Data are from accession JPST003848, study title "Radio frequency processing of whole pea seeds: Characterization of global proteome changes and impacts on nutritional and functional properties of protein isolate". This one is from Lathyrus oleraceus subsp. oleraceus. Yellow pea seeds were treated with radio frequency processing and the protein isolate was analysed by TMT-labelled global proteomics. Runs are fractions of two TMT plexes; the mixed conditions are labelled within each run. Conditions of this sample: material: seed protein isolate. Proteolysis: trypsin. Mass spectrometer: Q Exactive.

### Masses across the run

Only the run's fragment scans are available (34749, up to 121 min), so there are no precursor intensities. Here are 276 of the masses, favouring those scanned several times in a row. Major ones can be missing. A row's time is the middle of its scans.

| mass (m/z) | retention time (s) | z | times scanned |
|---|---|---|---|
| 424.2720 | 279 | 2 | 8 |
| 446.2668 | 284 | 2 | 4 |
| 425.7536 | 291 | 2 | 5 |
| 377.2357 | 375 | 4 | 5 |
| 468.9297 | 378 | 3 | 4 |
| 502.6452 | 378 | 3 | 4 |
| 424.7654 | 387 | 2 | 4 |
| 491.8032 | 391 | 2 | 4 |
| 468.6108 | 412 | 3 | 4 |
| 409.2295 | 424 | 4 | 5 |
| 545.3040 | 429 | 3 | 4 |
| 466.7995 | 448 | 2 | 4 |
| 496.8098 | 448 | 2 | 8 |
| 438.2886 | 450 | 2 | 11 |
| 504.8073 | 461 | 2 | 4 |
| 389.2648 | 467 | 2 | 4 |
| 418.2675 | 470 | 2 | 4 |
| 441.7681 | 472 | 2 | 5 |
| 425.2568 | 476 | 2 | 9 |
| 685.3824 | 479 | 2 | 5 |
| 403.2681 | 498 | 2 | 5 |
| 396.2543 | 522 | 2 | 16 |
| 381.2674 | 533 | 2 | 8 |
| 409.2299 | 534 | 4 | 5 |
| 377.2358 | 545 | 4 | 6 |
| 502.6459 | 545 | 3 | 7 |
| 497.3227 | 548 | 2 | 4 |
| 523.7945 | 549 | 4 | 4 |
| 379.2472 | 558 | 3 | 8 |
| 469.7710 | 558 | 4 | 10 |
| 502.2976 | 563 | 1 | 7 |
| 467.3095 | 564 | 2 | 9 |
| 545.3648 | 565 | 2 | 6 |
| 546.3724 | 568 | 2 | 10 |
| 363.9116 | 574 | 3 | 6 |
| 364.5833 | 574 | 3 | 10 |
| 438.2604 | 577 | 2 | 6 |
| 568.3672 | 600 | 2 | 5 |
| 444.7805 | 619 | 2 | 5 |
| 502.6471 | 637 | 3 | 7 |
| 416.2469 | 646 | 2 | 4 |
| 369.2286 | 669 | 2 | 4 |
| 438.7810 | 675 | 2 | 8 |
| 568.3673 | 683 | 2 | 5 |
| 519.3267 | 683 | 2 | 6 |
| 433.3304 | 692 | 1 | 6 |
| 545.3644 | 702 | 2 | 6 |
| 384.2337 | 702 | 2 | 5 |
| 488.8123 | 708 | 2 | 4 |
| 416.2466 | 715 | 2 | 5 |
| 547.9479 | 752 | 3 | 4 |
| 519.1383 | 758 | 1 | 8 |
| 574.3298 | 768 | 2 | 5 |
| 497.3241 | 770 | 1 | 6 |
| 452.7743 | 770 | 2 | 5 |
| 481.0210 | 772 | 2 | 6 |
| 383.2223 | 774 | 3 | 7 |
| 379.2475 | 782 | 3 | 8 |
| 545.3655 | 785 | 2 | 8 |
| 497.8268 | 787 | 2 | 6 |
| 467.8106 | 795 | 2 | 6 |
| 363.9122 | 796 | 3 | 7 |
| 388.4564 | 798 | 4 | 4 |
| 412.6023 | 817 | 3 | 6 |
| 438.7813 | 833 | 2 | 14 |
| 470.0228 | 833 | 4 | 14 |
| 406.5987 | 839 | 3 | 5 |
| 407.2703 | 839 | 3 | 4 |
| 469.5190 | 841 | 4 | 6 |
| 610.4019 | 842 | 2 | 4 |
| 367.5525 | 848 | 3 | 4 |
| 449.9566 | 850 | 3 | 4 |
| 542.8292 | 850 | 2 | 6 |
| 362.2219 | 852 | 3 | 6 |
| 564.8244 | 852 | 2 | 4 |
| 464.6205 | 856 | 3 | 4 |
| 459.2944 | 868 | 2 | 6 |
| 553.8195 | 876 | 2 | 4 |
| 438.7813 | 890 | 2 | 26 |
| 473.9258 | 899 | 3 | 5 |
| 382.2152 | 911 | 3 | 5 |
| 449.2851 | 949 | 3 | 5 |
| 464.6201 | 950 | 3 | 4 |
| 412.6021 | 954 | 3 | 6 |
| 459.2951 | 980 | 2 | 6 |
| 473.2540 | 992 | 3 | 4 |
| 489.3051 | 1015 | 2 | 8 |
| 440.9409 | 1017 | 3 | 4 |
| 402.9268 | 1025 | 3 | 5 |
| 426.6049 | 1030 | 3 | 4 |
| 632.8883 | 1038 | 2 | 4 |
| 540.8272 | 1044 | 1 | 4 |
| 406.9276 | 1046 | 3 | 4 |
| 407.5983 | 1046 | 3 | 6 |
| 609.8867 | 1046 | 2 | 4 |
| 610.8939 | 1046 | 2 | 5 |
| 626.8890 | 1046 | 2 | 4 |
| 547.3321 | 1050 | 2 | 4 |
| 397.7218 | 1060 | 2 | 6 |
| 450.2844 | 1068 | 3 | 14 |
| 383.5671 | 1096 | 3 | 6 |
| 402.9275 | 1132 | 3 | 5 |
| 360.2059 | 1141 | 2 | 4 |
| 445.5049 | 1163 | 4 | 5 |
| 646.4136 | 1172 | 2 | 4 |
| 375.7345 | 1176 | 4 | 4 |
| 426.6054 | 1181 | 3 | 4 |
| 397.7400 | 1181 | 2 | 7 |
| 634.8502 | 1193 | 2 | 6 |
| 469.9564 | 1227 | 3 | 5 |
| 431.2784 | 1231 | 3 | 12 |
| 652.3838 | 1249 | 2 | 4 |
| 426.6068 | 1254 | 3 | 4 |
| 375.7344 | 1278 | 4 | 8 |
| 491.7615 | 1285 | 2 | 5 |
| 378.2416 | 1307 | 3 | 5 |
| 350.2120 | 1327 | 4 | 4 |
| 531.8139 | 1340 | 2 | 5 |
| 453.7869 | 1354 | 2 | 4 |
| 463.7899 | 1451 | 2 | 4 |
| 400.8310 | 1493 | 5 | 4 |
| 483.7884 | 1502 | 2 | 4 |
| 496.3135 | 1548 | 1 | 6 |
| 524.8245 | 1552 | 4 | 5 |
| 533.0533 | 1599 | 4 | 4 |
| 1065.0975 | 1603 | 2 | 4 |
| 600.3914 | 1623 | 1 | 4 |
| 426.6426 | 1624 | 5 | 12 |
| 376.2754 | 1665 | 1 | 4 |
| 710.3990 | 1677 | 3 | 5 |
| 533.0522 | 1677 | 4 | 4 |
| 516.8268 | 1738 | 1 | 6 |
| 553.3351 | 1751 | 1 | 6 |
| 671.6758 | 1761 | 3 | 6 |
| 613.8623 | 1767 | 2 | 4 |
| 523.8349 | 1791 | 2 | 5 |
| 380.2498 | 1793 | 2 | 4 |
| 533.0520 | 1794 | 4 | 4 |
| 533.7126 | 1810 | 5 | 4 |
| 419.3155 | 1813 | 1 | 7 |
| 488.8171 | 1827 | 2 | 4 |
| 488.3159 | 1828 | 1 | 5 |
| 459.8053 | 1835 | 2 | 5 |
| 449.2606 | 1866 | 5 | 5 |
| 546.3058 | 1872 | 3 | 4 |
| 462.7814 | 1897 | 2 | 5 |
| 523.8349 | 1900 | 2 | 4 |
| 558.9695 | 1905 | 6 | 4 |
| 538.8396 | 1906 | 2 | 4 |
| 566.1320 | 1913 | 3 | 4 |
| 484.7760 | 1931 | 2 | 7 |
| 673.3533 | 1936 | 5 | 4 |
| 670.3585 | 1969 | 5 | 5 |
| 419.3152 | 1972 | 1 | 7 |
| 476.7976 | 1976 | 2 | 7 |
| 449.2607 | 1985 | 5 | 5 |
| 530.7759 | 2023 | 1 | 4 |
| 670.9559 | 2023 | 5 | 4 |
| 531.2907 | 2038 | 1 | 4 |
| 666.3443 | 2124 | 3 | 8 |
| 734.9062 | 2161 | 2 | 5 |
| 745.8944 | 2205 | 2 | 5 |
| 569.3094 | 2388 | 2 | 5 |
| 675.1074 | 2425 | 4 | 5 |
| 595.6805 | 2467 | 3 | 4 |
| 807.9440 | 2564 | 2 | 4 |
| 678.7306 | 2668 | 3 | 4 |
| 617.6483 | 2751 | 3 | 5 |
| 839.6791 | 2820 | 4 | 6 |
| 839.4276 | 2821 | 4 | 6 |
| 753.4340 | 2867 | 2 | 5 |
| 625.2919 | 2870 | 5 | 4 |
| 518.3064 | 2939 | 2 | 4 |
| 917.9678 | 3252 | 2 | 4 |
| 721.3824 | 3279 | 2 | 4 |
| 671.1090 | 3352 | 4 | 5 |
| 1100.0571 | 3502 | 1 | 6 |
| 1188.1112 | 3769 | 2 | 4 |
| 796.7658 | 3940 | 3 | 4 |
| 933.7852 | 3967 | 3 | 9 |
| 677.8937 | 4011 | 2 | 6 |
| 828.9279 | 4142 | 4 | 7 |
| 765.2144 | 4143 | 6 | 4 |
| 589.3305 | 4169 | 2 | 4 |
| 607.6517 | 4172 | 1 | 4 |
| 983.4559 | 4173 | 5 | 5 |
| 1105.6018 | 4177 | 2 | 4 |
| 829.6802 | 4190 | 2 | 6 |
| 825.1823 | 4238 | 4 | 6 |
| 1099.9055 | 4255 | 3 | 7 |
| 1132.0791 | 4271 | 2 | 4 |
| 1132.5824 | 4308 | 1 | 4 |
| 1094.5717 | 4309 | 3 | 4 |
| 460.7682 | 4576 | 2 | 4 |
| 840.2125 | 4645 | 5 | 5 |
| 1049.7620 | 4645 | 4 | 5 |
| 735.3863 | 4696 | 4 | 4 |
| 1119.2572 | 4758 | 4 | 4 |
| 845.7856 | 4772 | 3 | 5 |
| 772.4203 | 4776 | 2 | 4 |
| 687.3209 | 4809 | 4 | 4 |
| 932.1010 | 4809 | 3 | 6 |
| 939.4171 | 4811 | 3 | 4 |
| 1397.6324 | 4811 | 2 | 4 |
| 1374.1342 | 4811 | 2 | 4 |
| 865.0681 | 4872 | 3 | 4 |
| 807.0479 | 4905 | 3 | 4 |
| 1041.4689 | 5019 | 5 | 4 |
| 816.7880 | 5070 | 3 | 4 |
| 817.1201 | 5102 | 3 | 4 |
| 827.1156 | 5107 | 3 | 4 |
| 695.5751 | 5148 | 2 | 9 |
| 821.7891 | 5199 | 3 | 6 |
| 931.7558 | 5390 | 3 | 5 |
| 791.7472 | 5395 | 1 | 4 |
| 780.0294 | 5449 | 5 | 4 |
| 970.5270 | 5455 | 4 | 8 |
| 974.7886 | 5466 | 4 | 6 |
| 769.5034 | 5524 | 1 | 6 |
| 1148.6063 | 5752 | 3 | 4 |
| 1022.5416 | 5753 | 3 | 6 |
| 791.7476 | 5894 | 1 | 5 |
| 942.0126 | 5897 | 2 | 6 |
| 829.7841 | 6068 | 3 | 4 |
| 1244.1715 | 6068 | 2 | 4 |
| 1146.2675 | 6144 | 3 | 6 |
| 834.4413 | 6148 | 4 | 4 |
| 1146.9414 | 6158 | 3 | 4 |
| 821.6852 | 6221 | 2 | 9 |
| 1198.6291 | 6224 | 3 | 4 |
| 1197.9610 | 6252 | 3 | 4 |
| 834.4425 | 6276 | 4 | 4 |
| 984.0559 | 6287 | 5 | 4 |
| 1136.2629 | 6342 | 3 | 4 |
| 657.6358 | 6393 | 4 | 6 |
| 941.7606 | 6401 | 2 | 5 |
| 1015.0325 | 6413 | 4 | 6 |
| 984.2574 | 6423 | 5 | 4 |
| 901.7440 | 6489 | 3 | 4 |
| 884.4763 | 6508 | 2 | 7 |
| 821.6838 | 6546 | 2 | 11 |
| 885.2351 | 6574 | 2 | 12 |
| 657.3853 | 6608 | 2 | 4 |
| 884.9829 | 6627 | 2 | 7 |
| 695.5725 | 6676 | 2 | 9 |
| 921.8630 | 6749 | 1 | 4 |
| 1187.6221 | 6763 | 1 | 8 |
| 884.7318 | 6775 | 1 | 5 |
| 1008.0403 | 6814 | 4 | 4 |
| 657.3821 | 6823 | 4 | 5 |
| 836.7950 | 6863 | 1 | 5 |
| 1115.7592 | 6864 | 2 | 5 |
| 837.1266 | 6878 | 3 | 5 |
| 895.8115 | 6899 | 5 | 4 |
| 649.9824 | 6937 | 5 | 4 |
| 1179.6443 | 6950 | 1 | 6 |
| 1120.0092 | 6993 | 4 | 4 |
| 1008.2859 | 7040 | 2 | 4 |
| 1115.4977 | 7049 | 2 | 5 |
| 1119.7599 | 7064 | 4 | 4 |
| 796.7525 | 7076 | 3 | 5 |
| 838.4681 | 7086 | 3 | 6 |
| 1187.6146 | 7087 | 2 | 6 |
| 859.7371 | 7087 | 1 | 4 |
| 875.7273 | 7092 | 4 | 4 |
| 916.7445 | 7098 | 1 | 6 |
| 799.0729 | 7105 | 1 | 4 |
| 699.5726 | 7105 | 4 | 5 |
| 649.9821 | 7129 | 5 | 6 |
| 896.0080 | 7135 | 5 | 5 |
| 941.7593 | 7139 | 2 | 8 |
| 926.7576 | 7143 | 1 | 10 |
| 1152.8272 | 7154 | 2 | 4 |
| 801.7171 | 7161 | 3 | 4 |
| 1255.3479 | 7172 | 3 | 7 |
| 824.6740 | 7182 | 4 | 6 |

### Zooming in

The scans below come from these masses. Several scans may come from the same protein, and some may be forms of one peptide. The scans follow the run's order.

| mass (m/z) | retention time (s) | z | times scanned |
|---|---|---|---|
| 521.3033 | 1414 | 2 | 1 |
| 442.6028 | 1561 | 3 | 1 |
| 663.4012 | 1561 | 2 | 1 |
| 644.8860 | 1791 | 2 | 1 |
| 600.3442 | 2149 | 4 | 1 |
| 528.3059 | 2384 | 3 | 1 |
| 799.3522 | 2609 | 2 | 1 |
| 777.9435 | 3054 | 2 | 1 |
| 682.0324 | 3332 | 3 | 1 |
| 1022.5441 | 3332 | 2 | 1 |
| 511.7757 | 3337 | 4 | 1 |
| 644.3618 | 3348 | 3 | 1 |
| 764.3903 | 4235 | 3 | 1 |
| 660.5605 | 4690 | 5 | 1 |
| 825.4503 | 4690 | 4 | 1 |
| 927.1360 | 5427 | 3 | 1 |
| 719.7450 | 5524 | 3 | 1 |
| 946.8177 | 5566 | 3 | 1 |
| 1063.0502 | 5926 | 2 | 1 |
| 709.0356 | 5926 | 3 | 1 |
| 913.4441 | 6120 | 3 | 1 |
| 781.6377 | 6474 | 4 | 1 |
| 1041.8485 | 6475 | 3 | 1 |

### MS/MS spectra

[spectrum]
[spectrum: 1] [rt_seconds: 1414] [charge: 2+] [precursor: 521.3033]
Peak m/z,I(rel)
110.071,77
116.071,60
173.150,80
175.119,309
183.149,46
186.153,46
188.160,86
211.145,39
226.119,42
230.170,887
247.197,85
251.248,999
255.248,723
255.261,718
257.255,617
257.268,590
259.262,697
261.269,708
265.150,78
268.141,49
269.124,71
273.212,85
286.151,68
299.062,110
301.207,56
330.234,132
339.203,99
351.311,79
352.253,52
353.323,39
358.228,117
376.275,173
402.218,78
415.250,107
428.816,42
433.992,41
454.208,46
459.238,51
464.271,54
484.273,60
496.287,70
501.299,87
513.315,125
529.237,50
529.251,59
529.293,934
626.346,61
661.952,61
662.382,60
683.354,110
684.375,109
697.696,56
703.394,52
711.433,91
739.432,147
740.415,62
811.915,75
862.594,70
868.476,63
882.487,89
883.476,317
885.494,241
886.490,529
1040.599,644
Potential peptides:
1. (+229.16)-QGNPLQR | 99%
Fragment assignments:
y1 +R	175.119
y4 +PLQ	513.315
y6 +GN	684.375
b1 +(+229.16)-Q	358.228
b2 +G	415.250
b3 +N	529.293
b4 +P	626.346
b5 +L	739.432
y2-NH3	286.151
y4-NH3	496.287
a1	330.234
a3	501.299
a5	711.433
cleaved tag	230.170

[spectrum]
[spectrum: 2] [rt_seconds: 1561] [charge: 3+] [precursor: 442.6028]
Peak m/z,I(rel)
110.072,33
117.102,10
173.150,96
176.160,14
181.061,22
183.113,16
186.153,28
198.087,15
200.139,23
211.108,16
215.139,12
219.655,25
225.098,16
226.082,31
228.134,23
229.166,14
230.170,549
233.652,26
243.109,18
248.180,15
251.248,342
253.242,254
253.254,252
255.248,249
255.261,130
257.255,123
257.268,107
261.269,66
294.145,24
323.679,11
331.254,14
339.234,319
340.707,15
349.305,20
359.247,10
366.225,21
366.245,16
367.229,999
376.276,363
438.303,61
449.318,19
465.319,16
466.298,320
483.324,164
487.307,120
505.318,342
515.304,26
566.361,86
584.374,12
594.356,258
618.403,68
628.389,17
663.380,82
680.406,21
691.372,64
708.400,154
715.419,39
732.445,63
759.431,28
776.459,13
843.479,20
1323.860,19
Potential peptides:
1. (+229.16)-HVQNLEK(+229.16) | 99%
Fragment assignments:
y1 +K(+229.16)	376.276
y2 +E	505.318
y3 +L	618.403
y4 +N	732.445
b1 +(+229.16)-H	367.229
b2 +V	466.298
b2 2+	233.652
b3 +Q	594.356
b4 +N	708.400
y1-NH3	359.247
y2-H2O	487.307
y4-NH3	715.419
y5-NH3	843.479
b4-NH3	691.372
a1	339.234
a2	438.303
a3	566.361
a4	680.406
internal VQ-CO	200.139
internal VQ	228.134
internal QN	243.109
immonium H	110.072
cleaved tag	230.170

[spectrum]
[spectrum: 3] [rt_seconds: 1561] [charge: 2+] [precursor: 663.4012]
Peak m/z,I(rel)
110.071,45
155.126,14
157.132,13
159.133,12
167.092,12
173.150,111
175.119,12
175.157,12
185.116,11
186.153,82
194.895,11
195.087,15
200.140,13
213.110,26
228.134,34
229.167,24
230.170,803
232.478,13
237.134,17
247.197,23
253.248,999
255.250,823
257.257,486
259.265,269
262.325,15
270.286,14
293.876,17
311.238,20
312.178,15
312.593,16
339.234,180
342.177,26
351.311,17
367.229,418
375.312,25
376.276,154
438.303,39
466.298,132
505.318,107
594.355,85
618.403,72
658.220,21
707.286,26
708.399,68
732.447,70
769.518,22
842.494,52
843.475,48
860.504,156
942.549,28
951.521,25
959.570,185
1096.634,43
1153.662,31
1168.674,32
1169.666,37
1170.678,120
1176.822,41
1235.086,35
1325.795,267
Same neutral mass as scan 2, at another charge and at about the same time. The peaks in common include scan 2's b1, b2, b3, b4, y1, y2, y3 and y4.
Potential peptides:
1. (+229.16)-HVQNLEK(+229.16) | 99%
Fragment assignments:
y1 +K(+229.16)	376.276
y2 +E	505.318
y3 +L	618.403
y4 +N	732.447
y5 +Q	860.504
y6 +V	959.570
b1 +(+229.16)-H	367.229
b2 +V	466.298
b3 +Q	594.355
b4 +N	708.399
y5-H2O	842.494
y5-NH3	843.475
y6-NH3	942.549
a1	339.234
a2	438.303
precursor	1325.795
internal VQN	342.177
immonium H	110.071
cleaved tag	230.170

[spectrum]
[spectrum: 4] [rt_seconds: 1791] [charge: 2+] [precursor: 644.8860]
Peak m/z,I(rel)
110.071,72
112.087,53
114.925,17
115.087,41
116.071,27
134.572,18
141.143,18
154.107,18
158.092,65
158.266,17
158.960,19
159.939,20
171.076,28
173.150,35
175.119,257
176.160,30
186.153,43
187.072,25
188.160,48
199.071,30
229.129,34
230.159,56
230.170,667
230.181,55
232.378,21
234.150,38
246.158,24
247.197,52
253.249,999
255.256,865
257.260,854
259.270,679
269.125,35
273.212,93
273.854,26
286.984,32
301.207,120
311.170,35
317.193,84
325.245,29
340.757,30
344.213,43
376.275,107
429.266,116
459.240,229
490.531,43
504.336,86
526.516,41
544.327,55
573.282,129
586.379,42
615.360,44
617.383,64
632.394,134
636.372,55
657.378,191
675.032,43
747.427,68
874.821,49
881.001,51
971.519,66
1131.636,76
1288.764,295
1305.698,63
Potential peptides:
1. (+229.16)-AQLDQQK(+229.16) | 85%
2. another sequence or form | 15%
Fragment assignments:
y1 +K(+229.16)	376.275
y2 +Q	504.336
y3 +Q	632.394
y4 +D	747.427
b1 +(+229.16)-A	301.207
b2 +Q	429.266
b4 +LD	657.378
y3-NH3	615.360
a1	273.212
precursor-NH3 2+	636.372
precursor	1288.764
cleaved tag	230.170

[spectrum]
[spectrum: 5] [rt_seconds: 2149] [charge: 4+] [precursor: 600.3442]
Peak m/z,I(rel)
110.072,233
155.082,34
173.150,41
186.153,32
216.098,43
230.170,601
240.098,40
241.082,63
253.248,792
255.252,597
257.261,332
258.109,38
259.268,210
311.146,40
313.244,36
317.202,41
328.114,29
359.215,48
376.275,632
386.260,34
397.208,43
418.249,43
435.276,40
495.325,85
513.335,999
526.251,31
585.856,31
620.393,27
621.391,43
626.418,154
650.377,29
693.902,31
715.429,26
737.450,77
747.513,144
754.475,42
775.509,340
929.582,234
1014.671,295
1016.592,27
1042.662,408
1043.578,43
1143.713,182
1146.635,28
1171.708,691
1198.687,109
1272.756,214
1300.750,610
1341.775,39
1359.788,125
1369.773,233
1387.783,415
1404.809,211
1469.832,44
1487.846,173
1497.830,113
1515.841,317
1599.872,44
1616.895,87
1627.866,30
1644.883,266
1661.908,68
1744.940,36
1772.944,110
Potential peptides:
1. (+229.16)-STK(+229.16)PGLEESQEQIHK(+229.16) | 99%
Fragment assignments:
y1 +K(+229.16)	376.275
y2 +H	513.335
y3 +I	626.418
y4 +Q	754.475
b1 +(+229.16)-S	317.202
b2 +T	418.249
b3 +K(+229.16)	775.509
b5 +PG	929.582
b6 +L	1042.662
b7 +E	1171.708
b8 +E	1300.750
b9 +S	1387.783
b10 +Q	1515.841
b11 +E	1644.883
b12 +Q	1772.944
y2-H2O	495.325
y4-NH3	737.450
b9-H2O	1369.773
b10-H2O	1497.830
b11-NH3	1627.866
a3	747.513
a6	1014.671
a7	1143.713
a8	1272.756
a9	1359.788
a10	1487.846
a11	1616.895
a12	1744.940
internal PG	155.082
internal SQ	216.098
internal QE-H2O	240.098
internal QE	258.109
internal PGLE	397.208
internal PGLEE	526.251
immonium H	110.072
cleaved tag	230.170

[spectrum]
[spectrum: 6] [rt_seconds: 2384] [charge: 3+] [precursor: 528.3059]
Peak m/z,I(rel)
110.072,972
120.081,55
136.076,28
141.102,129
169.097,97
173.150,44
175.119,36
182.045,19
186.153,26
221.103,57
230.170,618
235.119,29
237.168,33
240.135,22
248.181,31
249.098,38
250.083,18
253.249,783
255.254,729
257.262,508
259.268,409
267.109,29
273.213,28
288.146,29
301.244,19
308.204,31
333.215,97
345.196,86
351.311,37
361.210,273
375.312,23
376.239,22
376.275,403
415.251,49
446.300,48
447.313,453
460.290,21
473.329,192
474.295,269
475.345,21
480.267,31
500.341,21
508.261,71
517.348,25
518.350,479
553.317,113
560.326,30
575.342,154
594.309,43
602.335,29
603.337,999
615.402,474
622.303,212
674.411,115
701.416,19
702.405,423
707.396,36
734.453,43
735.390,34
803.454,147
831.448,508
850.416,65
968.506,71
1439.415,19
Potential peptides:
1. (+229.16)-MLEVEHPAAK(+229.16) | 99%
Fragment assignments:
y1 +K(+229.16)	376.275
y2 +A	447.313
y3 +A	518.350
y4 +P	615.402
y4 2+	308.204
b1 +(+229.16)-M	361.210
b2 +L	474.295
b3 +E	603.337
b4 +V	702.405
b5 +E	831.448
b6 +H	968.506
y3-H2O	500.341
a1	333.215
a2	446.300
a3	575.342
a4	674.411
a5	803.454
internal PA-CO	141.102
internal PA	169.097
internal HP	235.119
internal PAA	240.135
internal EH-H2O	249.098
internal EH	267.109
immonium H	110.072
cleaved tag	230.170

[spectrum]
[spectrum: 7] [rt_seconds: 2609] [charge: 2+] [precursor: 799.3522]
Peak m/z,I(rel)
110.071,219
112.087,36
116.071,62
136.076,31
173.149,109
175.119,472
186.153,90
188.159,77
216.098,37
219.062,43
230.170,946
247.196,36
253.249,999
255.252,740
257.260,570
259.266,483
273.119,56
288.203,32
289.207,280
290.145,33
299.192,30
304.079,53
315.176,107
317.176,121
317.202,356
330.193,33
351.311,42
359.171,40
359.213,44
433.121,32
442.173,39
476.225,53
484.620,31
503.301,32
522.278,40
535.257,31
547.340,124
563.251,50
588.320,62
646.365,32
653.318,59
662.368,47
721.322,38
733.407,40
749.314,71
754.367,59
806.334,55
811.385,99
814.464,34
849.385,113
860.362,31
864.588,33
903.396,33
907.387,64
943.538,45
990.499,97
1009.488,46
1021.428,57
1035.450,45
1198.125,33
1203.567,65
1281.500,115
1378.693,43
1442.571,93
Potential peptides:
1. [+229.1629]-SPC[+45.9877]GEGTNTWDR | 90%
Fragment assignments:
y1 +R	175.119
y2 +D	290.145
y3 +W	476.225
y7	849.385
y9 +GE	1035.450
y11 +PC[+45.9877]	1281.500
b1 +[+229.1629]-S	317.202
b3 +PC[+45.9877]	563.251
b5 +GE	749.314
b6 +G	806.334
b7 +T	907.387
b8 +N	1021.428
y2-NH3	273.119
a1	289.207
a3	535.257
a5	721.322
internal PC[+45.9877]G	304.079
internal PC[+45.9877]GE	433.121
immonium R-NH3	112.087
cleaved tag	230.170

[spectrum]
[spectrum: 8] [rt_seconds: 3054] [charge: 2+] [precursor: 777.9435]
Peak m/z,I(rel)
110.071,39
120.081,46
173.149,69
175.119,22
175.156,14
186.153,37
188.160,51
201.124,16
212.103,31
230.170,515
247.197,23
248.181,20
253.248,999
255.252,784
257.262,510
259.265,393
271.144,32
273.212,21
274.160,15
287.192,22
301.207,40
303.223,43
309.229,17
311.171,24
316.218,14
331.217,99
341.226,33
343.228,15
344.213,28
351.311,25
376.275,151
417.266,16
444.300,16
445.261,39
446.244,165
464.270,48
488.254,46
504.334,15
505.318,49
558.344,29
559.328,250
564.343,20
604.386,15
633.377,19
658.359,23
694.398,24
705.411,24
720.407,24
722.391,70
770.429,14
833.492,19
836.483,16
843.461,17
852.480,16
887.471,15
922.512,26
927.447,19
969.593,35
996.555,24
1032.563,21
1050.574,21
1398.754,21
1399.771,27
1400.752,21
Potential peptides:
1. (+229.16)-TLDYLSQEK(+229.16) | 99%
Fragment assignments:
y1 +K(+229.16)	376.275
y2 +E	505.318
y3 +Q	633.377
y4 +S	720.407
y5 +L	833.492
y6 +Y	996.555
b1 +(+229.16)-T	331.217
b2 +L	444.300
b3 +D	559.328
b4 +Y	722.391
b6 +LS	922.512
b7 +Q	1050.574
b7-H2O	1032.563
a1	303.223
a4	694.398
cleaved tag	230.170

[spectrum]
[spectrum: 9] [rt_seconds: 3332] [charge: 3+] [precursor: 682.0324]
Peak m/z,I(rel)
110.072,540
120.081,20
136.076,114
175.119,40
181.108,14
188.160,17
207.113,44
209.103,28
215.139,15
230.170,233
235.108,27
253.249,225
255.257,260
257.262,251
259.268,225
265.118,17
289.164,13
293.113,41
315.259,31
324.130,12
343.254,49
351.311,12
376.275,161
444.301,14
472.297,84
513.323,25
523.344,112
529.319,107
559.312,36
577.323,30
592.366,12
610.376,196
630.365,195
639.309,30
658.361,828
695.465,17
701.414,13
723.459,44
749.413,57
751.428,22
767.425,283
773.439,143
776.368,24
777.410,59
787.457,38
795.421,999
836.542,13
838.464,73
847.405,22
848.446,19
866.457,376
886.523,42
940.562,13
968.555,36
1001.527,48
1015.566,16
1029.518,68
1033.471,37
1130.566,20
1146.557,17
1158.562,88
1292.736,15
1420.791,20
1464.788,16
Potential peptides:
1. (+229.16)-LEGEHAYEIYSFK(+229.16) | 99%
Fragment assignments:
y1 +K(+229.16)	376.275
y2 +F	523.344
y3 +S	610.376
y4 +Y	773.439
y5 +I	886.523
y6 +E	1015.566
b1 +(+229.16)-L	343.254
b2 +E	472.297
b3 +G	529.319
b4 +E	658.361
b5 +H	795.421
b6 +A	866.457
b7 +Y	1029.518
b8 +E	1158.562
y3-H2O	592.366
b5-H2O	777.410
b6-H2O	848.446
a1	315.259
a2	444.301
a4	630.365
a5	767.425
a6	838.464
a7	1001.527
a8	1130.566
internal HA-CO	181.108
internal AY-CO	207.113
internal HA	209.103
internal AY	235.108
internal YE-CO	265.118
internal YE	293.113
internal GEH	324.130
immonium H	110.072
immonium F	120.081
immonium Y	136.076
cleaved tag	230.170

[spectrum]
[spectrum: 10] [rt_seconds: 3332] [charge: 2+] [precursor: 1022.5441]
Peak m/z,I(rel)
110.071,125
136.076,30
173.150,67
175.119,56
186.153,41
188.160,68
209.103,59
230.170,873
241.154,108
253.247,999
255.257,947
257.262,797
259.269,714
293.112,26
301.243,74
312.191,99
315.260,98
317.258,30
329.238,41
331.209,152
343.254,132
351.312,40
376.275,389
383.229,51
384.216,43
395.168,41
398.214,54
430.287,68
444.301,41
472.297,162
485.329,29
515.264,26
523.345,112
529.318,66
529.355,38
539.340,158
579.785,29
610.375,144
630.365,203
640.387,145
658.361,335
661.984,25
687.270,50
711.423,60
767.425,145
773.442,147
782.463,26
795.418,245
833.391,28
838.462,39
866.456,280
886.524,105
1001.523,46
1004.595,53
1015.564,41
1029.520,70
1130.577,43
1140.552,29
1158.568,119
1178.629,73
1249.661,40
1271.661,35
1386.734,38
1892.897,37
The same neutral mass as scan 9, in a different charge state and at about the same time. The peaks in common include scan 9's b7, b8, y1, y2, y3, y4, y5 and y6.
Potential peptides:
1. (+229.16)-LEGEHAYEIYSFK(+229.16) | 99%
Fragment assignments:
y1 +K(+229.16)	376.275
y2 +F	523.345
y3 +S	610.375
y4 +Y	773.442
y5 +I	886.524
y6 +E	1015.564
y7 +Y	1178.629
y8 +A	1249.661
y9 +H	1386.734
b1 +(+229.16)-L	343.254
b2 +E	472.297
b3 +G	529.318
b4 +E	658.361
b5 +H	795.418
b6 +A	866.456
b7 +Y	1029.520
b7 2+	515.264
b8 +E	1158.568
b8 2+	579.785
b8-H2O	1140.552
a1	315.260
a2	444.301
a4	630.365
a5	767.425
a6	838.462
a7	1001.523
internal GEHA	395.168
immonium H	110.071
immonium Y	136.076
cleaved tag	230.170

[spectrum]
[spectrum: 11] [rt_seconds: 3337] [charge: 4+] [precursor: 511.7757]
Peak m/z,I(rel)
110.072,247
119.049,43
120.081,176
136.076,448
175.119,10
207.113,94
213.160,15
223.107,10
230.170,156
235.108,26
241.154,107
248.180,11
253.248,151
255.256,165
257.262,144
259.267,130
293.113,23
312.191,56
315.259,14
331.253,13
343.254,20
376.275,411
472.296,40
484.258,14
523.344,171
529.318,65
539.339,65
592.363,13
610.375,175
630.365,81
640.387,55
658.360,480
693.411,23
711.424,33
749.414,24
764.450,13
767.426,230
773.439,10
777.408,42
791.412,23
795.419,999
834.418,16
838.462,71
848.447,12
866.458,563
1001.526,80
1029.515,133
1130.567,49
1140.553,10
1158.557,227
The same neutral mass as scan 10, at another charge and at about the same time. Recurring here: scan 10's b5, b6, b7, b8, y1, y2, y3 and y4.
Potential peptides:
1. (+229.16)-LEGEHAYEIYSFK(+229.16) | 99%
Fragment assignments:
y1 +K(+229.16)	376.275
y2 +F	523.344
y3 +S	610.375
y4 +Y	773.439
b1 +(+229.16)-L	343.254
b2 +E	472.296
b3 +G	529.318
b4 +E	658.360
b5 +H	795.419
b6 +A	866.458
b7 +Y	1029.515
b8 +E	1158.557
y3-H2O	592.363
b5-H2O	777.408
b6-H2O	848.447
b8-H2O	1140.553
a1	315.259
a4	630.365
a5	767.426
a6	838.462
a7	1001.526
a8	1130.567
internal AY-CO	207.113
internal AY	235.108
internal YE	293.113
immonium H	110.072
immonium F	120.081
immonium Y	136.076
cleaved tag	230.170

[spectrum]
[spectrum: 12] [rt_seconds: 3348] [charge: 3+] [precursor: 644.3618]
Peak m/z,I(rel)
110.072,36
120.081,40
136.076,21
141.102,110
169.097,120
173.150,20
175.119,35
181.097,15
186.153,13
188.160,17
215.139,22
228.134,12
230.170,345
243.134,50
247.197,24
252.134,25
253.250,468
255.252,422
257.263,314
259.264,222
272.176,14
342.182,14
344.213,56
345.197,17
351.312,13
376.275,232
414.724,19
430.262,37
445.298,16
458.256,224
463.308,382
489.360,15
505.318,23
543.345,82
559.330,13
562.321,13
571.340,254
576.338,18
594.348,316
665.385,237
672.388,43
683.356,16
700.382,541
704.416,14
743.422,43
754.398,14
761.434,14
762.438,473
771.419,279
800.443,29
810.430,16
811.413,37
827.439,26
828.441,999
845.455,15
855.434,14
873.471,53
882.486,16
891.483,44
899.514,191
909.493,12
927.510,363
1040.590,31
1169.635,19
Potential peptides:
1. (+229.16)-NNLEAGVIEPAMSK(+229.16) | 99%
Fragment assignments:
y1 +K(+229.16)	376.275
y2 +S	463.308
y3 +M	594.348
y4 +A	665.385
y5 +P	762.438
y6 +E	891.483
b1 +(+229.16)-N	344.213
b2 +N	458.256
b3 +L	571.340
b4 +E	700.382
b5 +A	771.419
b6 +G	828.441
b7 +V	927.510
b8 +I	1040.590
b9 +E	1169.635
y2-H2O	445.298
y3-H2O	576.338
y6-H2O	873.471
b4-NH3	683.356
b5-NH3	754.398
b6-H2O	810.430
b6-NH3	811.413
b7-H2O	909.493
a2	430.262
a3	543.345
a4	672.388
a5	743.422
a6	800.443
a7	899.514
internal PA-CO	141.102
internal PA	169.097
internal LE-CO	215.139
internal NL	228.134
internal LE	243.134
cleaved tag	230.170

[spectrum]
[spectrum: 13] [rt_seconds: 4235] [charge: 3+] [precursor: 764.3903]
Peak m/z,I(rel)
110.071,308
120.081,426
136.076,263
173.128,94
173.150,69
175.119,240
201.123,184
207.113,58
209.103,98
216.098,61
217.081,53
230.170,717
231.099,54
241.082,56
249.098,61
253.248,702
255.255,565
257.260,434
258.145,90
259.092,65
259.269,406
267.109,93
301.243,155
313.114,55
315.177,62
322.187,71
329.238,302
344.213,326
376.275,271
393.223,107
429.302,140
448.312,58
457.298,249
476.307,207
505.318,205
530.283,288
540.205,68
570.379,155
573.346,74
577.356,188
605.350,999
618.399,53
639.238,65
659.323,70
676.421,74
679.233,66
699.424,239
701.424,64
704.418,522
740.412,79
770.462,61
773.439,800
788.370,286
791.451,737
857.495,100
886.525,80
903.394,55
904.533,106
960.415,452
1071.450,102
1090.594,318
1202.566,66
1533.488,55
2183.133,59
Potential peptides:
1. (+229.16)-VFEVSLADLQGDEEHAFR | 99%
Fragment assignments:
y1 +R	175.119
y2 +F	322.187
y3 +A	393.223
y4 +H	530.283
y5 +E	659.323
y6 +E	788.370
y7 +D	903.394
y8 +G	960.415
b1 +(+229.16)-V	329.238
b2 +F	476.307
b3 +E	605.350
b4 +V	704.418
b5 +S	791.451
b6 +L	904.533
b8 +AD	1090.594
y9-NH3	1071.450
b5-H2O	773.439
b6-H2O	886.525
a1	301.243
a2	448.312
a3	577.356
a4	676.421
internal SL-CO	173.128
internal SL	201.123
internal HA	209.103
internal EE-CO	231.099
internal EE-H2O	241.082
internal EH-H2O	249.098
internal EE	259.092
internal EH	267.109
immonium H	110.071
immonium F	120.081
cleaved tag	230.170

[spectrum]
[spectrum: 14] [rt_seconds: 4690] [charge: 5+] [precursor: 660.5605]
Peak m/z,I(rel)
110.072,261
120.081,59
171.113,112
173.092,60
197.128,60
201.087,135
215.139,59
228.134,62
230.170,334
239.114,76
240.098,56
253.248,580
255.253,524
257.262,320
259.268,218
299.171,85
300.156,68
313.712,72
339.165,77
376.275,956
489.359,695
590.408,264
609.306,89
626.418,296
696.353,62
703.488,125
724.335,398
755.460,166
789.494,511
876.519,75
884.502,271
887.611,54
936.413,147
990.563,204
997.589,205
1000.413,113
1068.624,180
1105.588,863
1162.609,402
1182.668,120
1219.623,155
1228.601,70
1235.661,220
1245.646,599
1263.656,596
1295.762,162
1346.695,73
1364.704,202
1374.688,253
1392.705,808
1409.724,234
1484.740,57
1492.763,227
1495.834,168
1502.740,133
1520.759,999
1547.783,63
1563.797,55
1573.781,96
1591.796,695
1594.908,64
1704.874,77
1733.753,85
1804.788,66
Potential peptides:
1. (+229.16)-SK(+229.16)DSNDGTEQALVAELNALEEHLK(+229.16) | 99%
Fragment assignments:
y1 +K(+229.16)	376.275
y2 +L	489.359
y3 +H	626.418
y3 2+	313.712
y4 +E	755.460
y5 +E	884.502
y6 +L	997.589
y7 +A	1068.624
y8 +N	1182.668
y9 +L	1295.762
y11 +AE	1495.834
y12 +V	1594.908
b3 +(+229.16)-SK(+229.16)D	789.494
b4 +S	876.519
b5 +N	990.563
b6 +D	1105.588
b7 +G	1162.609
b8 +T	1263.656
b9 +E	1392.705
b10 +Q	1520.759
b11 +A	1591.796
b12 +L	1704.874
b8-H2O	1245.646
b9-H2O	1374.688
b10-H2O	1502.740
b11-H2O	1573.781
a8	1235.661
a9	1364.704
a10	1492.763
a11	1563.797
internal VA	171.113
internal AE-CO	173.092
internal AE	201.087
internal LN	228.134
internal LNA	299.171
internal VAE	300.156
immonium H	110.072
cleaved tag	230.170
Apparently also in the isolation window: (+229.16)-YTDDM(+15.99)ELDDAVHTAILTLK(+229.16) (4+, m/z 660.35): y3 590.408, b3 609.306, y4 703.488, b4 724.335, y6 887.611, b6 1000.413

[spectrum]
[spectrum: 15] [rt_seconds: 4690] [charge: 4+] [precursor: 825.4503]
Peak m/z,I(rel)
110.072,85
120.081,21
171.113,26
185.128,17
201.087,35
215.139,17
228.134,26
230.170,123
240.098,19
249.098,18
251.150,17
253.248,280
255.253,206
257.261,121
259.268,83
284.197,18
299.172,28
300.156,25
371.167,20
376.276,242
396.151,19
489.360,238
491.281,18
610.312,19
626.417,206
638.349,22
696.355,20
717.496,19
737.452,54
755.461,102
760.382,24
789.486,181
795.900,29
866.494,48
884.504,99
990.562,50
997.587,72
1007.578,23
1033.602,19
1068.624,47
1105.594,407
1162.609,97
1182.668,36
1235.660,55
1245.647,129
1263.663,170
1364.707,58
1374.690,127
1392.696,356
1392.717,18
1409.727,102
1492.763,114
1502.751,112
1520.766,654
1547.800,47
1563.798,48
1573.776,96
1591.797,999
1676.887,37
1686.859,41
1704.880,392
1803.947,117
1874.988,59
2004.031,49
The same neutral mass as scan 14, at another charge and at about the same time. Shared peaks include that scan's y1, y2, y3, y4, y5, y6, y7 and y8.
Potential peptides:
1. (+229.16)-SK(+229.16)DSNDGTEQALVAELNALEEHLK(+229.16) | 99%
Fragment assignments:
y1 +K(+229.16)	376.276
y2 +L	489.360
y3 +H	626.417
y4 +E	755.461
y5 +E	884.504
y6 +L	997.587
y7 +A	1068.624
y8 +N	1182.668
b3 +(+229.16)-SK(+229.16)D	789.486
b5 +SN	990.562
b6 +D	1105.594
b7 +G	1162.609
b8 +T	1263.663
b9 +E	1392.696
b10 +Q	1520.766
b11 +A	1591.797
b12 +L	1704.880
b13 +V	1803.947
b14 +A	1874.988
b15 +E	2004.031
y4-H2O	737.452
y5-H2O	866.494
b8-H2O	1245.647
b9-H2O	1374.690
b10-H2O	1502.751
b11-H2O	1573.776
b12-H2O	1686.859
a8	1235.660
a9	1364.707
a10	1492.763
a11	1563.798
a12	1676.887
internal VA	171.113
internal AL	185.128
internal AE	201.087
internal LN	228.134
internal HL	251.150
internal ALV	284.197
internal LNA	299.172
internal VAE	300.156
internal EEH	396.151
immonium H	110.072
cleaved tag	230.170

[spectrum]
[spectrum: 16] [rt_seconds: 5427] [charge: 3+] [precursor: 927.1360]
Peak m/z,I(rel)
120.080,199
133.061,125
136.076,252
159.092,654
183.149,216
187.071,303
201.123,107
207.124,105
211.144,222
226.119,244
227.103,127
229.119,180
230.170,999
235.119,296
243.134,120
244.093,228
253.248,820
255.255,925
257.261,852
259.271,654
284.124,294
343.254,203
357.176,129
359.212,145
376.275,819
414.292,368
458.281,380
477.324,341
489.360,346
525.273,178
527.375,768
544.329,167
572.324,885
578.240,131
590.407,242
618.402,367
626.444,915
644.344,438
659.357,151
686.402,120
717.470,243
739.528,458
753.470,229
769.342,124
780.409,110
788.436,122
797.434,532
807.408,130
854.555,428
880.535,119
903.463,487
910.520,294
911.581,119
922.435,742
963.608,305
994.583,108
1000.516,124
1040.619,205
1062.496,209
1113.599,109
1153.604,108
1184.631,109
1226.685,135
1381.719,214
Potential peptides:
1. (+229.16)-EVADYDWTEEWYPLYLTK(+229.16) | 99%
Fragment assignments:
y1 +K(+229.16)	376.275
y2 +T	477.324
y3 +L	590.407
y4 +Y	753.470
y6 +PL	963.608
b1 +(+229.16)-E	359.212
b2 +V	458.281
b4 +AD	644.344
b5 +Y	807.408
b6 +D	922.435
immonium Y	136.076
immonium W	159.092
cleaved tag	230.170

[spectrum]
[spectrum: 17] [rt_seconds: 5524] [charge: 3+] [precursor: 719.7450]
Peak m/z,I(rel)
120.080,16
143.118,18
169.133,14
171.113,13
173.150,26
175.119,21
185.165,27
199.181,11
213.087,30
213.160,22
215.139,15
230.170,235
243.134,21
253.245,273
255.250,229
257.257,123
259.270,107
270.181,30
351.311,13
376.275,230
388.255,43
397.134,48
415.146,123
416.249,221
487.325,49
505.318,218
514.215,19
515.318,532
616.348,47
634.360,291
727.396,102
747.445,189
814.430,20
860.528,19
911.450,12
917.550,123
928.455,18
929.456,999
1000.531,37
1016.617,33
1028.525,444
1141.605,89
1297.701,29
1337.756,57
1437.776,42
Potential peptides:
1. (+229.16)-WVPDSDVIVGLLEEK(+229.16) | 50%
2. (+229.16)-WVPDSDVIVGILEEK(+229.16) | 50%
Leucine and isoleucine cannot be told apart here.
Fragment assignments for the first candidate:
y1 +K(+229.16)	376.275
y2 +E	505.318
y3 +E	634.360
y4 +L	747.445
y5 +L	860.528
y6 +G	917.550
y7 +V	1016.617
b1 +(+229.16)-W	416.249
b2 +V	515.318
b4 +PD	727.396
b5 +S	814.430
b6 +D	929.456
b7 +V	1028.525
b8 +I	1141.605
b10 +VG	1297.701
y3-H2O	616.348
b6-H2O	911.450
a1	388.255
a2	487.325
a7	1000.531
internal GL-CO	143.118
internal GL	171.113
internal VI-CO	185.165
internal PD	213.087
internal VI	213.160
internal LE-CO	215.139
internal LE	243.134
internal IVG	270.181
internal PDSD	415.146
internal PDSDV	514.215
cleaved tag	230.170

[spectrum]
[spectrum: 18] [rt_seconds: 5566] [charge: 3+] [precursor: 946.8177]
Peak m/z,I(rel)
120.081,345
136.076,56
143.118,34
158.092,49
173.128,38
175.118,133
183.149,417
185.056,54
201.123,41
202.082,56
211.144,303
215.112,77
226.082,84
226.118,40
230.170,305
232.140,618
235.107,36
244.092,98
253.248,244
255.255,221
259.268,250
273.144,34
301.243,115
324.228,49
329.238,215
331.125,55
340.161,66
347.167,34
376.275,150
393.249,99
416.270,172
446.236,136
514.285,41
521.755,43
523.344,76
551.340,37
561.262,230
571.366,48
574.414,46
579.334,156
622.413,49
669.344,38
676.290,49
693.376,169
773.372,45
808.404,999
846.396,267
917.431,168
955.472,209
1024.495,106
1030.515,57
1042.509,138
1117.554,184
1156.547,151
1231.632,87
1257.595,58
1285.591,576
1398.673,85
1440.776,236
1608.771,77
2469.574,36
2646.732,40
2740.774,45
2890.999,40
Potential peptides:
1. (+229.16)-VSYNDFSNEIPIISLAGIDDVDGR | 99%
Fragment assignments:
y1 +R	175.118
y2 +G	232.140
y3 +D	347.167
y4 +V	446.236
y5 +D	561.262
y6 +D	676.290
y8 +GI	846.396
y9 +A	917.431
y10 +L	1030.515
y11 +S	1117.554
y14 +PII	1440.776
b1 +(+229.16)-V	329.238
b2 +S	416.270
b3 +Y	579.334
b4 +N	693.376
b5 +D	808.404
b6 +F	955.472
b7 +S	1042.509
b8 +N	1156.547
b9 +E	1285.591
b10 +I	1398.673
y1-NH3	158.092
y2-NH3	215.112
b7-H2O	1024.495
a1	301.243
a3	551.340
a9	1257.595
internal IS-CO	173.128
internal IP-CO	183.149
internal IS	201.123
internal SN	202.082
internal IP	211.144
internal NE-H2O	226.082
internal FS	235.107
internal NE	244.092
internal IPI	324.228
internal SNE	331.125
immonium F	120.081
immonium Y	136.076
cleaved tag	230.170

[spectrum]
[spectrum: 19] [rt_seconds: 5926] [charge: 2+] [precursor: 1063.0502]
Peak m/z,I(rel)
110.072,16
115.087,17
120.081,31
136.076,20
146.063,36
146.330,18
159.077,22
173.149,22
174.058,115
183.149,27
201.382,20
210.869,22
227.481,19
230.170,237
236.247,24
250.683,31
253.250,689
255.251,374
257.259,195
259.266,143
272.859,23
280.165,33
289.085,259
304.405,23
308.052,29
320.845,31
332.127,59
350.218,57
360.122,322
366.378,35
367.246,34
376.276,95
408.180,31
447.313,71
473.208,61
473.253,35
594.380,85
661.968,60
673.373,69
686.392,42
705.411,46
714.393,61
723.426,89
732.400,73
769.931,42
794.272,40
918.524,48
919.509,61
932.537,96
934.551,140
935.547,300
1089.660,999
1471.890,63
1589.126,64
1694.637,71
Potential peptides:
1. (+42.01)-MDAIDSVFDPLREFAK(+229.16) | 99%
Fragment assignments:
y1 +K(+229.16)	376.276
y2 +A	447.313
y3 +F	594.380
y4 +E	723.426
y7 +PLR	1089.660
b1 +(+42.01)-M	174.058
b2 +D	289.085
b3 +A	360.122
b4 +I	473.208
y4-H2O	705.411
a1	146.063
a3	332.127
internal PLR	367.246
internal PLREFA	714.393
immonium F	120.081
cleaved tag	230.170

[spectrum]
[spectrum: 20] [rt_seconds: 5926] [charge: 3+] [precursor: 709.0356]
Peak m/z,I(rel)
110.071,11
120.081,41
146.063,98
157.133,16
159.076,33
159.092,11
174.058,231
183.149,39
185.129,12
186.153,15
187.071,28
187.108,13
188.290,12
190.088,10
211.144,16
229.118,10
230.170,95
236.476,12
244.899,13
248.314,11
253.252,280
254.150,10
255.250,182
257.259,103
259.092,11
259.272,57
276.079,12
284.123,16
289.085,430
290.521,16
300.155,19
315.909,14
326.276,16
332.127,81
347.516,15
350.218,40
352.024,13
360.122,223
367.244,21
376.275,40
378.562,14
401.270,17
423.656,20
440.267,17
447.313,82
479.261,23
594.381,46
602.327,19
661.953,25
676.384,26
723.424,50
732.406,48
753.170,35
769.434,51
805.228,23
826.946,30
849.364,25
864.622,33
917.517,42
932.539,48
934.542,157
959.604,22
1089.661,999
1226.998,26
Same neutral mass as scan 19, in a different charge state and at about the same time. The peaks in common include scan 19's b1, b2, b3, y1, y2, y3, y4 and y7.
Potential peptides:
1. (+42.01)-MDAIDSVFDPLREFAK(+229.16) | 99%
Fragment assignments:
y1 +K(+229.16)	376.275
y2 +A	447.313
y3 +F	594.381
y4 +E	723.424
y5 2+ +R	440.267
y7 +PL	1089.661
y9 2+ +FD	676.384
y11 2+ +SV	769.434
y12 2+ +D	826.946
b1 +(+42.01)-M	174.058
b2 +D	289.085
b3 +A	360.122
a1	146.063
a3	332.127
internal AI-CO	157.133
internal DA-CO	159.076
internal PL-CO	183.149
internal AI	185.129
internal DA	187.071
internal SV	187.108
internal PL	211.144
internal ID	229.118
internal DAI	300.155
internal PLR	367.244
immonium F	120.081
cleaved tag	230.170

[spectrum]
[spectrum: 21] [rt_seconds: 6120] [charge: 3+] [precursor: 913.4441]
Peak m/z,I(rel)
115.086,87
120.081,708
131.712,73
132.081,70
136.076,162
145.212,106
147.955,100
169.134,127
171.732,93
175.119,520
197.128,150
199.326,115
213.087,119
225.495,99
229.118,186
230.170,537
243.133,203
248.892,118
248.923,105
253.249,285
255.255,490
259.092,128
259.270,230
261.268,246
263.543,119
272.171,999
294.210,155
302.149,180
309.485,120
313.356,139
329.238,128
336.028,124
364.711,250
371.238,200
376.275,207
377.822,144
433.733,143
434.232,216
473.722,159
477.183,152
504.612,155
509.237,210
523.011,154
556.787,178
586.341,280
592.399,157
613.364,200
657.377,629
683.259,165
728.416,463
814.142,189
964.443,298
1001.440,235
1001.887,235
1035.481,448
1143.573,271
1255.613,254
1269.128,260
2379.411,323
Potential peptides:
1. [+229.1629]-VQEAAC[+45.9877]SAFATLEEEAAEELVPR | 90%
Fragment assignments:
y1 +R	175.119
y2 +P	272.171
y3 +V	371.238
y5 +EL	613.364
b1 +[+229.1629]-V	329.238
b3 +QE	586.341
b4 +A	657.377
b5 +A	728.416
b7 +C[+45.9877]S	964.443
b8 +A	1035.481
y8-NH3 2+	434.232
immonium F	120.081
cleaved tag	230.170

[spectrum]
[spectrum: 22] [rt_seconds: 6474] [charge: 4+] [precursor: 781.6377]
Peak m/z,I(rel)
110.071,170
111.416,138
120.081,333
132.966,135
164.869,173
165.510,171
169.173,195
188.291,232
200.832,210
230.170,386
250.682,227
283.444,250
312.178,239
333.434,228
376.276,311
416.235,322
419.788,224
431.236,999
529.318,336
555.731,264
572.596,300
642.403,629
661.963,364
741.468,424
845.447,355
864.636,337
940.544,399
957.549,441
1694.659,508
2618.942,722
Potential peptides:
1. [+229.1629]-ADILVSELLGSFGDNELSPEC[+45.9877]LDGAQR | 60%
2. another sequence or form | 40%
Fragment assignments:
y4	431.236
b2 +[+229.1629]-AD	416.235
b3 +I	529.318
b4 +L	642.403
b5 +V	741.468
b7 +SE	957.549
immonium F	120.081
cleaved tag	230.170

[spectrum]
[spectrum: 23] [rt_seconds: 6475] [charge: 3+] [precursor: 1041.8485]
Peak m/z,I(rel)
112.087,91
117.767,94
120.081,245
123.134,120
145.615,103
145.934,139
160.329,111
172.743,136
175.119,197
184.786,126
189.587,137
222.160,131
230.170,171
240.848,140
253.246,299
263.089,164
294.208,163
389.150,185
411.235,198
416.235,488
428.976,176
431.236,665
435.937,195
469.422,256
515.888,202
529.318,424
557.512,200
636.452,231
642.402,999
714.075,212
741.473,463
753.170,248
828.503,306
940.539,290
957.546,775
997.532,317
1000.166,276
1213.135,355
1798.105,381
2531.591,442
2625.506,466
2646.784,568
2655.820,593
Potential peptides:
1. [+229.1629]-ADILVSELLGSFGDNELSPEC[+45.9877]LDGAQR | 90%
Fragment assignments:
y1 +R	175.119
y4 +GAQ	431.236
b2 +[+229.1629]-AD	416.235
b3 +I	529.318
b4 +L	642.402
b5 +V	741.473
b6 +S	828.503
b7 +E	957.546
immonium R-NH3	112.087
immonium F	120.081
cleaved tag	230.170

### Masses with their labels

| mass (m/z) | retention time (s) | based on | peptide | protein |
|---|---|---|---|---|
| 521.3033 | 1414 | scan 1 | (+229.16)-QGNPLQR | Uncharacterized protein (A0A9D5ADD6) |
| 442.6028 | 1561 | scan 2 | (+229.16)-HVQNLEK(+229.16) | 40S ribosomal protein S20-2 (A0A9D5A0Y9) |
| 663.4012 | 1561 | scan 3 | (+229.16)-HVQNLEK(+229.16) | 40S ribosomal protein S20-2 (A0A9D5A0Y9) |
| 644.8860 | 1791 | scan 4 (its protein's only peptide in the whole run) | (+229.16)-AQLDQQK(+229.16) | VIPP1 (rests on one peptide) |
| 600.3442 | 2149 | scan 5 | (+229.16)-STK(+229.16)PGLEESQEQIHK(+229.16) | 40S ribosomal protein S20-2 (A0A9D5A0Y9) |
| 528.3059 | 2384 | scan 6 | (+229.16)-MLEVEHPAAK(+229.16) | T-complex protein 1 subunit alpha (A0A9D4VIY4) |
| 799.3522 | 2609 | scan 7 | [+229.1629]-SPC[+45.9877]GEGTNTWDR | 40S ribosomal protein S20-2 (A0A9D5A0Y9) |
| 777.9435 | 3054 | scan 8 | (+229.16)-TLDYLSQEK(+229.16) | Naringenin,2-oxoglutarate 3-dioxygenase (A0A9D4XGB9) |
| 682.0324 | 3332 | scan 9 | (+229.16)-LEGEHAYEIYSFK(+229.16) | Uncharacterized protein (A0A9D5ADD6) |
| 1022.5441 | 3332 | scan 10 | (+229.16)-LEGEHAYEIYSFK(+229.16) | Uncharacterized protein (A0A9D5ADD6) |
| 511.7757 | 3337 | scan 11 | (+229.16)-LEGEHAYEIYSFK(+229.16) | Uncharacterized protein (A0A9D5ADD6) |
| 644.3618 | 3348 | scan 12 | (+229.16)-NNLEAGVIEPAMSK(+229.16) | T-complex protein 1 subunit alpha (A0A9D4VIY4) |
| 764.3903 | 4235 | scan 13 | (+229.16)-VFEVSLADLQGDEEHAFR | Small ribosomal subunit protein eS1 (A0A9D4WH73) |
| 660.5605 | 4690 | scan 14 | (+229.16)-SK(+229.16)DSNDGTEQALVAELNALEEHLK(+229.16) | Glutathione S-transferase dhar2 (A0A9D5ADR7) |
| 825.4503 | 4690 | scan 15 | (+229.16)-SK(+229.16)DSNDGTEQALVAELNALEEHLK(+229.16) | Glutathione S-transferase dhar2 (A0A9D5ADR7) |
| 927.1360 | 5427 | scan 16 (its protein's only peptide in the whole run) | (+229.16)-EVADYDWTEEWYPLYLTK(+229.16) | TIC55 (rests on one peptide) |
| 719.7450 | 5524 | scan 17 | (+229.16)-WVPDSDVIVGLLEEK(+229.16) (I or L uncertain) | Glutathione S-transferase dhar2 (A0A9D5ADR7) |
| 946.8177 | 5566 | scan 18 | (+229.16)-VSYNDFSNEIPIISLAGIDDVDGR | Naringenin,2-oxoglutarate 3-dioxygenase (A0A9D4XGB9) |
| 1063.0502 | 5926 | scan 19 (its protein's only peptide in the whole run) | (+42.01)-MDAIDSVFDPLREFAK(+229.16) | Protein transport protein Sec61 subunit gamma (A0A9D5AIP6) (rests on one peptide) |
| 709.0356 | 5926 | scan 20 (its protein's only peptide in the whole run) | (+42.01)-MDAIDSVFDPLREFAK(+229.16) | Protein transport protein Sec61 subunit gamma (A0A9D5AIP6) (rests on one peptide) |
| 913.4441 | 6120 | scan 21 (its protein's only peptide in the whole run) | [+229.1629]-VQEAAC[+45.9877]SAFATLEEEAAEELVPR | Transportin-1 (A0A9D4WHM3) (rests on one peptide) |
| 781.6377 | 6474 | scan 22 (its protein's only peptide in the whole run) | [+229.1629]-ADILVSELLGSFGDNELSPEC[+45.9877]LDGAQR (uncertain) | Protein arginine N-methyltransferase (A0A9D4WIR2), if the peptide is right (rests on one peptide) |
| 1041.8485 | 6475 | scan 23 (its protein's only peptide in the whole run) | [+229.1629]-ADILVSELLGSFGDNELSPEC[+45.9877]LDGAQR | Protein arginine N-methyltransferase (A0A9D4WIR2) (rests on one peptide) |

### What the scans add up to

- Scans 1, 9, 10 and 11: 2 peptides of Uncharacterized protein (KIW84_051073, A0A9D5ADD6). These scans cover residues 34-40 and 144-156 of its 208 residues.
- Scans 2, 3, 5 and 7: 3 peptides of 40S ribosomal protein S20-2 (KIW84_074759, A0A9D5A0Y9). These scans cover residues 8-22, 31-37 and 71-82 of its 122 residues.
- Scans 6 and 12: 2 peptides of T-complex protein 1 subunit alpha (KIW84_071694, A0A9D4VIY4). These scans cover residues 67-76 and 500-513 of its 544 residues.
- Scans 8 and 18: 2 peptides of Naringenin,2-oxoglutarate 3-dioxygenase (KIW84_043023, A0A9D4XGB9). These scans cover residues 6-14 and 30-53 of its 375 residues.
- Scans 14, 15 and 17: 2 peptides of Glutathione S-transferase dhar2 (KIW84_066386, A0A9D5ADR7). These scans cover residues 91-105 and 134-157 of its 234 residues.